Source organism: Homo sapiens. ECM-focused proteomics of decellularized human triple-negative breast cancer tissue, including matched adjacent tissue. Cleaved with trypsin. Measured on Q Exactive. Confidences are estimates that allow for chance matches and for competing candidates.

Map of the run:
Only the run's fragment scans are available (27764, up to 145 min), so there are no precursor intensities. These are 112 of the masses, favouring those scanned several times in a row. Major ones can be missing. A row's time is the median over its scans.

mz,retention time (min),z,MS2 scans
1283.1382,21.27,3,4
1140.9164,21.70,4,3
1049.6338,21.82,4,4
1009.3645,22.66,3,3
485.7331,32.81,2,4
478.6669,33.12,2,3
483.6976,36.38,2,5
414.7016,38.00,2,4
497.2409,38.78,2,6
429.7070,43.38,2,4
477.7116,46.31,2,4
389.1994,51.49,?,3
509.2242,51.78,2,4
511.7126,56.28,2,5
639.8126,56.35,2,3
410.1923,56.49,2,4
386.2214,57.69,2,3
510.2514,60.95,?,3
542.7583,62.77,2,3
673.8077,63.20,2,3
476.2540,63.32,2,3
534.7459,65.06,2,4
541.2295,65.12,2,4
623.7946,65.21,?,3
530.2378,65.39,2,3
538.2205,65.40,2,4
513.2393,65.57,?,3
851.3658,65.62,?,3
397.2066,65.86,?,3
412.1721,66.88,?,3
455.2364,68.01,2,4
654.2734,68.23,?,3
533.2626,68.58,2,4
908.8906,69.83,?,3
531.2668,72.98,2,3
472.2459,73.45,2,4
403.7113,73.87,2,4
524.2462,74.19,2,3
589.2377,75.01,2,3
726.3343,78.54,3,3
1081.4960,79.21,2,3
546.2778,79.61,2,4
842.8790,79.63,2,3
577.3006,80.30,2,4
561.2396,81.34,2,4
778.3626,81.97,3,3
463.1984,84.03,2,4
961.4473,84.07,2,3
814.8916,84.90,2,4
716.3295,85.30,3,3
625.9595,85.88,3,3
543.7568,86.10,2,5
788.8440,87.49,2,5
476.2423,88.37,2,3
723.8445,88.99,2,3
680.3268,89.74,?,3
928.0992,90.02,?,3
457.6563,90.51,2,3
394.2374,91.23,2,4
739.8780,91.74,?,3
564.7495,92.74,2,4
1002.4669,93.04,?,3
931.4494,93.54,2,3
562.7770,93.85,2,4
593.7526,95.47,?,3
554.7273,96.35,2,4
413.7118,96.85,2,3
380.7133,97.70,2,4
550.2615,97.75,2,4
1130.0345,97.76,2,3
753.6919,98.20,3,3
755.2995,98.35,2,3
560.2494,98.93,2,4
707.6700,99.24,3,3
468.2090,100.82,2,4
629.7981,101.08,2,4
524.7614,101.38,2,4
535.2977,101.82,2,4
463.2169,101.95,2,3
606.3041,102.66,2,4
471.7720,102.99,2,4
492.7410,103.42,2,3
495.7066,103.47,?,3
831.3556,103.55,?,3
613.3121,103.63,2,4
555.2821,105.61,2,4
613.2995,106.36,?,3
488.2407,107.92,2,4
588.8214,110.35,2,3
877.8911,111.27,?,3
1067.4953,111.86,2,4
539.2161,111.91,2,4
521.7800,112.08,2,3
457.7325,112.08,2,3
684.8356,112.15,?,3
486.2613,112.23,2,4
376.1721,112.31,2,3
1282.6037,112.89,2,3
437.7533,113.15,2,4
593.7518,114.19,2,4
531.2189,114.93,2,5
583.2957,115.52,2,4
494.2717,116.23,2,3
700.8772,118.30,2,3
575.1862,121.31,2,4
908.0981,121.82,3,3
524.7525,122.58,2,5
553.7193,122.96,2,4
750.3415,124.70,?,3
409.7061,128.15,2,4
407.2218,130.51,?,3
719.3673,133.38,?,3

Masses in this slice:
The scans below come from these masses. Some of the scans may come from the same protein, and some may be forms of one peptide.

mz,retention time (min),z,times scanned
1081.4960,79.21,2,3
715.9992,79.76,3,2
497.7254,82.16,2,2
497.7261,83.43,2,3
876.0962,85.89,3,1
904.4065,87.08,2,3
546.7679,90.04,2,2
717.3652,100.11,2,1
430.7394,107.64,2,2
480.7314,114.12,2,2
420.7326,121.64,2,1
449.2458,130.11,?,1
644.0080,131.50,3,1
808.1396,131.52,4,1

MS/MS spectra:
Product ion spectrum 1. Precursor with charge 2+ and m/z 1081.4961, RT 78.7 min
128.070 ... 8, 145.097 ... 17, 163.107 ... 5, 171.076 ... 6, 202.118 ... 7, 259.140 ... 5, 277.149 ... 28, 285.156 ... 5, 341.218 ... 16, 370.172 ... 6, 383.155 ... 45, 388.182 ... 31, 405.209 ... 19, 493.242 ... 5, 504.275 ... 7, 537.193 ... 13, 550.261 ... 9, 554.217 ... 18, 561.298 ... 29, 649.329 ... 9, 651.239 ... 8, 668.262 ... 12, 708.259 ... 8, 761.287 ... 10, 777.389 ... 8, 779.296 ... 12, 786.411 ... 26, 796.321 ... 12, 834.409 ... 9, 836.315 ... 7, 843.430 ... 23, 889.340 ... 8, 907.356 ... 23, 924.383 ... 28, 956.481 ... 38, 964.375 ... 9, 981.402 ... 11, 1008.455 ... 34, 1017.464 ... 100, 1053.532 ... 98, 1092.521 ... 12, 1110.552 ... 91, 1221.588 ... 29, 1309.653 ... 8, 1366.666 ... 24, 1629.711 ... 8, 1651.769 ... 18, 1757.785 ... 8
Top candidate: no reliable match

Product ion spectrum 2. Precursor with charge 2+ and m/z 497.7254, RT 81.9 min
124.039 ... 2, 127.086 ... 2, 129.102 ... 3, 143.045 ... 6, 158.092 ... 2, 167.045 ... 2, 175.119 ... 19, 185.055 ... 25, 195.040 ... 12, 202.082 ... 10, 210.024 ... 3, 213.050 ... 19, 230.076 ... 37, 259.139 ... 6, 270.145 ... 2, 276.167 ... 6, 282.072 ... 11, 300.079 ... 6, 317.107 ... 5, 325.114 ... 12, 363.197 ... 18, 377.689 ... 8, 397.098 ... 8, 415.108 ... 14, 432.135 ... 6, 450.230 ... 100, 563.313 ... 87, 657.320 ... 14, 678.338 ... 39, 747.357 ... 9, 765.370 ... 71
Top candidate: N(+0.98)NSDISSTR - likely; or NN(+0.98)SDISSTR - unlikely
The peaks do not settle the modification site.
Assignments under the best match: 158.092 y1-NH3, 175.119 y1, 202.082 a2, 213.050 b2-NH3, 230.076 b2, 259.139 y2-NH3, 276.167 y2, 300.079 b3-NH3, 317.107 b3, 363.197 y3, 415.108 b4-NH3, 432.135 b4, 450.230 y4, 563.313 y5, 678.338 y6, 747.357 y7-H2O, 765.370 y7

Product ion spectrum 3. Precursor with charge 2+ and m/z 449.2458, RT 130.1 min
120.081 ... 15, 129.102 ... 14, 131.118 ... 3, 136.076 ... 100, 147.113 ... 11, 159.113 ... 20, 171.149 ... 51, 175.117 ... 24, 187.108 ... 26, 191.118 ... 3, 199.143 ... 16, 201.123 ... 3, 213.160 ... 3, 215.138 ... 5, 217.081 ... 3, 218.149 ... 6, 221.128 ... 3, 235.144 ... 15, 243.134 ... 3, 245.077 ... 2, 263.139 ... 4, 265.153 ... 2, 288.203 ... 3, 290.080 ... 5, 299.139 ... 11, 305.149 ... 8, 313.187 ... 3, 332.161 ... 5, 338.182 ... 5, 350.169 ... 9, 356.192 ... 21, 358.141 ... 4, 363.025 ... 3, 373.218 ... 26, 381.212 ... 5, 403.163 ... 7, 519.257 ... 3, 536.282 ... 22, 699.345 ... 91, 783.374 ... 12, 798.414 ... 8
Top candidate: VVYYPTR - probable
Assignments: 136.076 imm(Y), 171.149 a2, 175.117 y1, 199.143 b2, 235.144 internal-VY-CO, 263.139 internal-VY, 356.192 y3-NH3, 373.218 y3, 519.257 y4-NH3, 536.282 y4, 699.345 y5, 798.414 y6

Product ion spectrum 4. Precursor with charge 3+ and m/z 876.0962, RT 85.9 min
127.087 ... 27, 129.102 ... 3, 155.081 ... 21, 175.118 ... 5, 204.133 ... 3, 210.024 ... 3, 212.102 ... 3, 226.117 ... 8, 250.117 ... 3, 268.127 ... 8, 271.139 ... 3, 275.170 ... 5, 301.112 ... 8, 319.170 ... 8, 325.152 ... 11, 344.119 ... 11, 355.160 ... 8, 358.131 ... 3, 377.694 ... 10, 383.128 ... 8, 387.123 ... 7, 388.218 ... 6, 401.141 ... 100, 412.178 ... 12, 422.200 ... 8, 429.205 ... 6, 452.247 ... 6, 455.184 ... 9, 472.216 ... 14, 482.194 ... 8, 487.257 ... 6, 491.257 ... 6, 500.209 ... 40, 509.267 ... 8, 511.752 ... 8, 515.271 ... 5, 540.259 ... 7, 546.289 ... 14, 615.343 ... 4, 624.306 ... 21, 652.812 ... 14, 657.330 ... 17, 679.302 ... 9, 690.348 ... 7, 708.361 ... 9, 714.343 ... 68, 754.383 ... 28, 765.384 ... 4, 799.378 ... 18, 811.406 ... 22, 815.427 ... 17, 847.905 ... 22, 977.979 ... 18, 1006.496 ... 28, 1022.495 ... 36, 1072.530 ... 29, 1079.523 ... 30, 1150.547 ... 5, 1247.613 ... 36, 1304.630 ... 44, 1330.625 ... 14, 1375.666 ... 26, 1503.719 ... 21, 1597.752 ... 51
Top candidate: unassigned

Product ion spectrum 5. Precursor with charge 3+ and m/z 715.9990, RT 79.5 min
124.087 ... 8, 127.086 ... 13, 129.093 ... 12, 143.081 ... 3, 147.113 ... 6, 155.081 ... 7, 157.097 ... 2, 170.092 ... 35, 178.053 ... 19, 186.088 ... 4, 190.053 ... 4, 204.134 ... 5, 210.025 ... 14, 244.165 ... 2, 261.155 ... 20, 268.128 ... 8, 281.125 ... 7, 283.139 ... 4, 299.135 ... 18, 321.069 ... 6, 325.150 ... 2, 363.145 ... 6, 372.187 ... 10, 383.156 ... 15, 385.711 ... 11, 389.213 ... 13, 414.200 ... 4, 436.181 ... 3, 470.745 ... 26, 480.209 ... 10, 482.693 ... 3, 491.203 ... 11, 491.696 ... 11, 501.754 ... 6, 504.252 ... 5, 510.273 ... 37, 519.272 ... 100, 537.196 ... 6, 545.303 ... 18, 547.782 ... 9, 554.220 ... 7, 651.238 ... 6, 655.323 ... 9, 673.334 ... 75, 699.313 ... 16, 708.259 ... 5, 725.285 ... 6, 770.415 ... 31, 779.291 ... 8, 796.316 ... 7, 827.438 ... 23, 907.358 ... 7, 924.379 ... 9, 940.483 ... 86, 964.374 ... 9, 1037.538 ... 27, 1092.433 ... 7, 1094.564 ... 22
Top candidate: GAP(+15.99)GPDGNNGAQGPP(+15.99)GPQGVQGGK - likely
Assignments: 127.086 internal-GP-CO, 147.113 y1, 155.081 internal-GP, 157.097 internal-GV, 186.088 internal-QG, 204.134 y2, 261.155 y3, 268.128 internal-P(+15.99)GP, 281.125 b4-H2O, 283.139 internal-QGP, 299.135 b4, 325.150 internal-GPP(+15.99)G, 372.187 y4-NH3, 383.156 internal-P(+15.99)GPD, 385.711 y8²⁺, 389.213 y4, 470.745 y10²⁺, 519.272 y11²⁺, 545.303 y6, 547.782 y12²⁺, 554.220 internal-P(+15.99)GPDGN, 770.415 y8, 779.291 b9-NH3, 796.316 b9, 827.438 y9, 907.358 b11-NH3, 924.379 b11, 940.483 y10, 1037.538 y11, 1092.433 b13-NH3, 1094.564 y12

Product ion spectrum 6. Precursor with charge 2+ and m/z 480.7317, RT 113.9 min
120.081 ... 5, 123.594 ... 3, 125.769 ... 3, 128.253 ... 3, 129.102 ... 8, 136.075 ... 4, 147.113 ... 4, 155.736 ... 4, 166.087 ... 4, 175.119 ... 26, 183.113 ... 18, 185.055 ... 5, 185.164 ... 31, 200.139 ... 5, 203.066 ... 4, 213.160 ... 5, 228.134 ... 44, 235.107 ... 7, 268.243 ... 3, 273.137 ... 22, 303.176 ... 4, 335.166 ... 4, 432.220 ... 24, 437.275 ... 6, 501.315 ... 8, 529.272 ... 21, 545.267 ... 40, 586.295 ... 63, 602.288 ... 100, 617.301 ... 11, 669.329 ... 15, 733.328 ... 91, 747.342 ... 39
Top candidate: AGVMGP(+15.99)P(+15.99)GSR - likely
Assignments: 175.119 y1, 200.139 a3, 228.134 b3, 273.137 y5²⁺, 432.220 y4, 545.267 y5, 602.288 y6, 733.328 y7

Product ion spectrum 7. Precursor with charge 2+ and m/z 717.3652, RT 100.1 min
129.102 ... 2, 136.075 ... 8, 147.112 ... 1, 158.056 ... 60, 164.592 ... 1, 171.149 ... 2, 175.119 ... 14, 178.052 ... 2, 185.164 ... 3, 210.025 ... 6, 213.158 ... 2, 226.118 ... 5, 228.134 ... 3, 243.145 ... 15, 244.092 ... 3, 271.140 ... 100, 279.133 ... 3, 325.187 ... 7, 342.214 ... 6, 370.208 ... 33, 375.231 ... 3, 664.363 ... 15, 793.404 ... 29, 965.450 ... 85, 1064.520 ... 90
Top candidate: (+43.01)-NLVVGDETTSSLR - probable
Assignments: 158.056 b1, 175.119 y1, 185.164 internal-LV-CO, 213.158 internal-LV, 243.145 a2, 271.140 b2, 342.214 a3, 370.208 b3, 375.231 y3, 664.363 y6, 793.404 y7, 965.450 y9, 1064.520 y10

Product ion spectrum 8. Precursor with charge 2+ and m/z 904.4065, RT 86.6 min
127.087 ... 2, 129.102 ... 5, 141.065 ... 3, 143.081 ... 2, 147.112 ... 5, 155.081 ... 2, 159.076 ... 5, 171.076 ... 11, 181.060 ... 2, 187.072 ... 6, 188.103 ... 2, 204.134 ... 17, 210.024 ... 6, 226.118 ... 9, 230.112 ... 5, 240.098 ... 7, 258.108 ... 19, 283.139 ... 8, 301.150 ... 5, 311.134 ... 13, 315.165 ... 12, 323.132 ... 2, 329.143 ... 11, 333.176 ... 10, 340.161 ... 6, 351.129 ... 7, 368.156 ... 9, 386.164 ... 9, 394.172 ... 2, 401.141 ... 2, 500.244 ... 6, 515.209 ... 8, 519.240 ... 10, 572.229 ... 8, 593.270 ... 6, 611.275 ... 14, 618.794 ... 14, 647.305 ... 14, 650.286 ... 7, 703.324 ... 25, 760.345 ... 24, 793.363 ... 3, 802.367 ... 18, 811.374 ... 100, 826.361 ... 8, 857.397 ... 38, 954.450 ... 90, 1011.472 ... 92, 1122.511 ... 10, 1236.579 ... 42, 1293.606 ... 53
Top candidate: GEP(+15.99)GSAGPQGPPGPSGEEGK - likely
Assignments: 127.087 internal-GP-CO, 129.102 y1-H2O, 143.081 internal-P(+15.99)G-CO, 147.112 y1, 155.081 internal-GP, 159.076 a2, 171.076 internal-P(+15.99)G, 187.072 b2, 204.134 y2, 226.118 internal-PQ, 240.098 internal-P(+15.99)GS-H2O, 258.108 internal-P(+15.99)GS, 283.139 internal-GPQ, 315.165 y3-H2O, 329.143 internal-P(+15.99)GSA, 333.176 y3, 340.161 internal-GPQG, 386.164 internal-P(+15.99)GSAG, 515.209 b6, 519.240 y5, 572.229 b7, 618.794 y13²⁺, 647.305 y14²⁺, 703.324 y7, 760.345 y8, 802.367 y18-H2O²⁺, 811.374 y18²⁺, 857.397 y9, 954.450 y10, 1011.472 y11, 1122.511 y12-NH3, 1236.579 y13, 1293.606 y14

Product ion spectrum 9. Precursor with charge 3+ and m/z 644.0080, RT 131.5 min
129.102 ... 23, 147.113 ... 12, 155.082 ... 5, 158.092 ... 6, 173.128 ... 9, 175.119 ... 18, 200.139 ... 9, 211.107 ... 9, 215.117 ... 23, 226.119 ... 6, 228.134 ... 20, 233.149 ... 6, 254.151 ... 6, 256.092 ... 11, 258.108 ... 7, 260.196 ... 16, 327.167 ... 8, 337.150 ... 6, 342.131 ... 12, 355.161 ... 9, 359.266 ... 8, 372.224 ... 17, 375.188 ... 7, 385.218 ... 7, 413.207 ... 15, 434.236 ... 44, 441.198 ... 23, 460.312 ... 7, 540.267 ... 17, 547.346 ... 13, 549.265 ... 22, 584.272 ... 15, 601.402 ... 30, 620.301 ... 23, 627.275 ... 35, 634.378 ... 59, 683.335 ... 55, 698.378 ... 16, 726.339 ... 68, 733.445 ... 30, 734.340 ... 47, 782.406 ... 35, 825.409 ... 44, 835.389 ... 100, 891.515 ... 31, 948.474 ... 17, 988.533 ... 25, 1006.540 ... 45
Top candidate: (+43.01)-GGKPDEVVVDGTVSSTVLK - unlikely
Assignments: 129.102 y1-H2O, 147.113 y1, 260.196 y2, 342.131 internal-PDE, 355.161 b7-NH3²⁺, 359.266 y3, 375.188 internal-TVSS, 413.207 b8²⁺, 441.198 internal-PDEV, 460.312 y4, 540.267 internal-PDEVV, 547.346 y5, 627.275 b6, 634.378 y6, 683.335 b14-H2O²⁺, 726.339 b7, 733.445 y7, 825.409 b8, 891.515 y9, 988.533 y10-H2O, 1006.540 y10

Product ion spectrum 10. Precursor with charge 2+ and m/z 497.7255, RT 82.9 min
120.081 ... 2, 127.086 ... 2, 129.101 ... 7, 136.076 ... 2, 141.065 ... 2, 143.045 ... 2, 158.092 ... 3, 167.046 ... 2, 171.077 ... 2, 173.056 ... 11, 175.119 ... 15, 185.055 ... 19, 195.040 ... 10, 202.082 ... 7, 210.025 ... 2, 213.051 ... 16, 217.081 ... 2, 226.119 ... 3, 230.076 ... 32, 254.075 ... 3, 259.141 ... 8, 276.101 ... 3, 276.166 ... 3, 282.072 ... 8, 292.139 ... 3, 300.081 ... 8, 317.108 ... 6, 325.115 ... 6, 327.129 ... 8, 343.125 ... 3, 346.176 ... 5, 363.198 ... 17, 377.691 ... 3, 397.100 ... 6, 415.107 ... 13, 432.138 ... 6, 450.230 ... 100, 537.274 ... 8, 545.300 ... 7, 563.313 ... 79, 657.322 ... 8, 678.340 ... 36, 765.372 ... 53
Top candidate: N(+0.98)NSDISSTR - likely; or NN(+0.98)SDISSTR - unlikely
The peaks do not settle the modification site.
Assignments under the best match: 158.092 y1-NH3, 175.119 y1, 202.082 a2, 213.051 b2-NH3, 230.076 b2, 259.141 y2-NH3, 276.166 y2, 300.081 b3-NH3, 317.108 b3, 363.198 y3, 415.107 b4-NH3, 432.138 b4, 450.230 y4, 545.300 y5-H2O, 563.313 y5, 678.340 y6, 765.372 y7

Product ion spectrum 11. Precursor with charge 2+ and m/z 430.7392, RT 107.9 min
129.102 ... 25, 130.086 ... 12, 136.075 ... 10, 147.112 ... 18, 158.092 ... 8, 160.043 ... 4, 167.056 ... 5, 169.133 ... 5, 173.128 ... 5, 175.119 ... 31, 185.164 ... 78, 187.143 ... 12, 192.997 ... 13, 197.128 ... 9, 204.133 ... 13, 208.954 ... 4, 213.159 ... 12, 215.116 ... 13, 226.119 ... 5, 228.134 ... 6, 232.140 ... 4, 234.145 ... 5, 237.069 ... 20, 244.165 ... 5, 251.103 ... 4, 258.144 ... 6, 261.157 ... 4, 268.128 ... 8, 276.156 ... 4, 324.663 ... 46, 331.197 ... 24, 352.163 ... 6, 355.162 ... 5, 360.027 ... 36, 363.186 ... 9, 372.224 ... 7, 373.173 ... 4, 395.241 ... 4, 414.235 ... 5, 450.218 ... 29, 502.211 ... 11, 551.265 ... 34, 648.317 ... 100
Top candidate: VIPTSSEK - confident
Assignments: 129.102 y1-H2O, 130.086 y1-NH3, 147.112 y1, 185.164 a2, 213.159 b2, 258.144 y2-H2O, 276.156 y2, 324.663 y6²⁺, 363.186 y3, 373.173 internal-PTSS, 450.218 y4, 502.211 internal-PTSSE, 551.265 y5, 648.317 y6

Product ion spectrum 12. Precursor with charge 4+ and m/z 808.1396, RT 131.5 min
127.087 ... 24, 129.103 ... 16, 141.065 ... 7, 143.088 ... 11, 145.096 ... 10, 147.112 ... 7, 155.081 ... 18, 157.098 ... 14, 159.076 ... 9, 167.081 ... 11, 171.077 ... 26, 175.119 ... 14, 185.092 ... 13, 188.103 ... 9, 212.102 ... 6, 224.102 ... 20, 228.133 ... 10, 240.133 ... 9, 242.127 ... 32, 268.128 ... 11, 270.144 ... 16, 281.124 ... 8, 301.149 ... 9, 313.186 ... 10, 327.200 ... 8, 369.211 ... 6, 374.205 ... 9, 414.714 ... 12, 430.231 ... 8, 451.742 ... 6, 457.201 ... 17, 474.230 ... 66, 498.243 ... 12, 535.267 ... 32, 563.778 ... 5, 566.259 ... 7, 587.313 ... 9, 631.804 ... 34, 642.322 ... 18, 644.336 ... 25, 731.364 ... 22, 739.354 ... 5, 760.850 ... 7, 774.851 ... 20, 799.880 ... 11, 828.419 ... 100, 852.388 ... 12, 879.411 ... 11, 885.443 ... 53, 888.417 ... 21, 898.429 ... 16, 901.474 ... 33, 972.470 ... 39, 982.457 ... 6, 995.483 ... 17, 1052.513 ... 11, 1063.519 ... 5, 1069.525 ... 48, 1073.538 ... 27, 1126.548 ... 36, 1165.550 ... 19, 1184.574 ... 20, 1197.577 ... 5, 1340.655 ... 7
Top candidate: GPSGPP(+15.99)GP(+15.99)DGNKGEP(+15.99)GVVGAVGTAGPSGPSGLP(+15.99)GER - unlikely; or GPSGP(+15.99)P(+15.99)GPDGNKGEP(+15.99)GVVGAVGTAGPSGPSGLP(+15.99)GER - unlikely
The peaks do not settle the modification site.
Assignments under the best match: 127.087 a2, 129.103 internal-GV-CO, 141.065 internal-GT-H2O, 155.081 b2, 157.098 internal-GV, 159.076 internal-GT, 167.081 internal-PS-H2O, 171.077 internal-P(+15.99)G, 175.119 y1, 185.092 internal-PS, 224.102 b3-H2O, 228.133 internal-VGA, 268.128 internal-GPP(+15.99), 270.144 internal-P(+15.99)GV, 281.124 b4-H2O, 313.186 internal-GVVG, 327.200 internal-VVGA, 369.211 internal-P(+15.99)GVV, 414.714 y8²⁺, 457.201 y4-NH3, 474.230 y4, 535.267 y11²⁺, 563.778 y12²⁺, 566.259 b7, 587.313 y5, 644.336 y6, 731.364 y7, 774.851 b17²⁺, 828.419 y8, 879.411 b20-H2O²⁺, 885.443 y9, 888.417 b20²⁺, 972.470 y10, 1069.525 y11, 1126.548 y12, 1197.577 y13

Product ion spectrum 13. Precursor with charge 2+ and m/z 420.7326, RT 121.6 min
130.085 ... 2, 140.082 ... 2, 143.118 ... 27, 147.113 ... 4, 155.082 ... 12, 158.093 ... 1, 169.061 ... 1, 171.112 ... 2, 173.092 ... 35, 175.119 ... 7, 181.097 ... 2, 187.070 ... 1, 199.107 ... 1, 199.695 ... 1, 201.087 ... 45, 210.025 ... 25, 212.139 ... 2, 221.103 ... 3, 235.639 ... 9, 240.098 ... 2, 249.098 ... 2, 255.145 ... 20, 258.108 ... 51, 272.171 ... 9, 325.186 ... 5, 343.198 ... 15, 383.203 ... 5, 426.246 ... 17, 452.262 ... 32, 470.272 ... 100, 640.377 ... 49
Top candidate: AEGIPTPR - probable
Assignments: 143.118 internal-GI-CO, 158.093 y1-NH3, 169.061 internal-EG-H2O, 171.112 internal-GI, 173.092 a2, 175.119 y1, 181.097 internal-PT-H2O, 187.070 internal-EG, 199.107 internal-PT, 201.087 b2, 235.639 y4²⁺, 240.098 b3-H2O, 255.145 y2-NH3, 258.108 b3, 272.171 y2, 452.262 y4-H2O, 470.272 y4, 640.377 y6

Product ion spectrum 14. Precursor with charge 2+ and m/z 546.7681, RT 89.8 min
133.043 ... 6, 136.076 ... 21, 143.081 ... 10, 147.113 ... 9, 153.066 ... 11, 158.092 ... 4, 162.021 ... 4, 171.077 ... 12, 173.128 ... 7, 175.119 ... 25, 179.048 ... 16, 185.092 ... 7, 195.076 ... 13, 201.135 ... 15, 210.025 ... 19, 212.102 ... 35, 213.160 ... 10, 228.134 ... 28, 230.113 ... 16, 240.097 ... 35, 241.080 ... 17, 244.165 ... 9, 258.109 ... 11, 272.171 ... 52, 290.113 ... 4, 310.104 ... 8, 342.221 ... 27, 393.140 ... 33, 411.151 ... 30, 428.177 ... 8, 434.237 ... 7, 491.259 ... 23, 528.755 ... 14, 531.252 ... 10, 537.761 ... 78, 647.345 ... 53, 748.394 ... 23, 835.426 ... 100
Top candidate: QESTVGGGTTR - confident
Assignments: 158.092 y1-NH3, 175.119 y1, 230.113 a2, 240.097 b2-H2O, 241.080 b2-NH3, 258.109 b2, 428.177 b4-H2O, 434.237 y4, 491.259 y5, 531.252 y6-NH3, 537.761 prec-H2O²⁺, 647.345 y7, 748.394 y8, 835.426 y9

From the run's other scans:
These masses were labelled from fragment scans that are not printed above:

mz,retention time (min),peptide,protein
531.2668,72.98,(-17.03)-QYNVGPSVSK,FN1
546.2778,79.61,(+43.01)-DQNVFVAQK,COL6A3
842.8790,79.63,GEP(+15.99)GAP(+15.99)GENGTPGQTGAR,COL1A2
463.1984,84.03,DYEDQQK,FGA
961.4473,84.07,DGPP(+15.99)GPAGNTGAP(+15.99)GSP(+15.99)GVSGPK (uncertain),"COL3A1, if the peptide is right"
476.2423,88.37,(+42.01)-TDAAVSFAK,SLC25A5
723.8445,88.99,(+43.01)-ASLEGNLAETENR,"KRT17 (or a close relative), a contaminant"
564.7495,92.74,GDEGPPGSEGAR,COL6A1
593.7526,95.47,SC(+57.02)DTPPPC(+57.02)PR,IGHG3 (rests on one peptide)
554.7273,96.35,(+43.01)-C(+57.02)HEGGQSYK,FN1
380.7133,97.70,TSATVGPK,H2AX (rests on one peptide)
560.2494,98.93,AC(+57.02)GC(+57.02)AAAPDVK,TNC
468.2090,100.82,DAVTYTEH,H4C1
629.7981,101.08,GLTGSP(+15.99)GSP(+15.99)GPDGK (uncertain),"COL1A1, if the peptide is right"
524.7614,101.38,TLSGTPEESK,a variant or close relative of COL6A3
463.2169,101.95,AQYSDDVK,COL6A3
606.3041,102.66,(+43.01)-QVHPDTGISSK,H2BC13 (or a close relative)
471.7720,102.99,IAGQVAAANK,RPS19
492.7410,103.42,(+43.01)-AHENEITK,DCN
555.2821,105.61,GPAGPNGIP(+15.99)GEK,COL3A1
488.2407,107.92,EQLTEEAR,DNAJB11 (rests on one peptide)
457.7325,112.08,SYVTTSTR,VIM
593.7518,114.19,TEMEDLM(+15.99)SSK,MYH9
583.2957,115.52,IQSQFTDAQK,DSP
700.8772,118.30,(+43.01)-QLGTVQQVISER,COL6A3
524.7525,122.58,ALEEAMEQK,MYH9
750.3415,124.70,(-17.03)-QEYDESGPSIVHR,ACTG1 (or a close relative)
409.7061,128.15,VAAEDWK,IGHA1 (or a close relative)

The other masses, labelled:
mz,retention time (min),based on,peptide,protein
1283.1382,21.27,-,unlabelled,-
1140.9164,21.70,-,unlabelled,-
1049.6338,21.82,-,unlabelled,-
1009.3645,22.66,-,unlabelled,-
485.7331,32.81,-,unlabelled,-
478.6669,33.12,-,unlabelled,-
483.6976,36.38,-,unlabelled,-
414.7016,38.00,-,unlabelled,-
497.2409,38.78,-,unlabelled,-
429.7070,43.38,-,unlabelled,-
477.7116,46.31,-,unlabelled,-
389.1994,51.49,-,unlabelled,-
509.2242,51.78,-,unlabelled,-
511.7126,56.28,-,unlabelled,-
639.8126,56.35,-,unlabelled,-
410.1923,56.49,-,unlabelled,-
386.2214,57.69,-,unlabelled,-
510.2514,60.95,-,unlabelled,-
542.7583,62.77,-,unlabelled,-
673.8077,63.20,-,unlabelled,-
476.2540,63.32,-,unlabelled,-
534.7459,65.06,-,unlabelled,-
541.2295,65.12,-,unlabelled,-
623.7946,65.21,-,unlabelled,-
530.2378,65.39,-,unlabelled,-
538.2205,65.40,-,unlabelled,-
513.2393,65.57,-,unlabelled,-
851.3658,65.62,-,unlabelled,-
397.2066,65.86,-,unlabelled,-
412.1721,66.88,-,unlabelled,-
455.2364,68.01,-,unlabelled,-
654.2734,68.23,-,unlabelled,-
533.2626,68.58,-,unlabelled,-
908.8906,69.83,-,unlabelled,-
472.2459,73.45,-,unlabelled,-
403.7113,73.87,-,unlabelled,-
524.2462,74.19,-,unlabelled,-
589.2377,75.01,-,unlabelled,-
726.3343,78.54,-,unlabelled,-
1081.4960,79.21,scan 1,unlabelled,-
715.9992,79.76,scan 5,GAP(+15.99)GPDGNNGAQGPP(+15.99)GPQGVQGGK (uncertain),"COL1A2, if the peptide is right"
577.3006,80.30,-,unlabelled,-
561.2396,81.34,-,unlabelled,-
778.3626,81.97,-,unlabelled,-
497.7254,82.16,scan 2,N(+0.98)NSDISSTR (site uncertain),IGHM
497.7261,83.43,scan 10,N(+0.98)NSDISSTR (site uncertain),IGHM
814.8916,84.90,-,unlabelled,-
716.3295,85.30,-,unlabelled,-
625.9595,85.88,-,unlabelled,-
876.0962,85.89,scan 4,unlabelled,-
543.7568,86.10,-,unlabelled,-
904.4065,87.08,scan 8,GEP(+15.99)GSAGPQGPPGPSGEEGK (uncertain),"COL1A2, if the peptide is right"
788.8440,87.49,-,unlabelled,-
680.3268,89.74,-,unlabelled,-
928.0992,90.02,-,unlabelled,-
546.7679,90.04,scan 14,QESTVGGGTTR,COL14A1
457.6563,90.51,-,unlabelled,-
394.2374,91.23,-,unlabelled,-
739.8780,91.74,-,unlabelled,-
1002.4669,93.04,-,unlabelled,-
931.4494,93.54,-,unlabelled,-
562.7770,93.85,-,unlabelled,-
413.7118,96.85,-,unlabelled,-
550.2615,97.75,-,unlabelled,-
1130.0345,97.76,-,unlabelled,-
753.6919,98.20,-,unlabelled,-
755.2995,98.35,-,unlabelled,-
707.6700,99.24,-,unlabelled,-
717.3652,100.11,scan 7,(+43.01)-NLVVGDETTSSLR,COL14A1
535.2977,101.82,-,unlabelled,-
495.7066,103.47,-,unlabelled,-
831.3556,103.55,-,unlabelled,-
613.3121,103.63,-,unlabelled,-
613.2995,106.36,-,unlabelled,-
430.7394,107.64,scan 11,VIPTSSEK,MXRA5
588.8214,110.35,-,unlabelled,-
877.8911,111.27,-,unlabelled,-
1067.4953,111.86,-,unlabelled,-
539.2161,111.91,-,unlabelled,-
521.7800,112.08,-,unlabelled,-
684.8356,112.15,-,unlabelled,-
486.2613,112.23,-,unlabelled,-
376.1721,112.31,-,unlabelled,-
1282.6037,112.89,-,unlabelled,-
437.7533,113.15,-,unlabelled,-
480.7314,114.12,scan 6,AGVMGP(+15.99)P(+15.99)GSR (uncertain),"COL1A2, if the peptide is right"
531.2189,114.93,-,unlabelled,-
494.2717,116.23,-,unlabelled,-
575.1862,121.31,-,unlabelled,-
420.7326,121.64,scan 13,AEGIPTPR,MXRA5
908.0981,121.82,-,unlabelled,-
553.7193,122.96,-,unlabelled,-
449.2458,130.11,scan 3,VVYYPTR,COL14A1
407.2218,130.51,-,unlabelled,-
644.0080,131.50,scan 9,(+43.01)-GGKPDEVVVDGTVSSTVLK (only a guess),"COL14A1, if the peptide is right"
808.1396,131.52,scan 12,GPSGPP(+15.99)GP(+15.99)DGNKGEP(+15.99)GVVGAVGTAGPSGPSGLP(+15.99)GER (only a guess),"COL1A2, if the peptide is right"
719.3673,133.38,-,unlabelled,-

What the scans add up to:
- Scans 3, 7 and 14: 3 peptides of Collagen alpha-1(XIV) chain (COL14A1, Q05707). These scans cover residues 385-391, 740-752 and 961-971 of its 1796 residues. Scan 9 may belong here too.
- Scans 11 and 13: 2 peptides of Matrix-remodeling-associated protein 5 (MXRA5, Q9NR99). These scans cover residues 2387-2394 and 2468-2475 of its 2828 residues.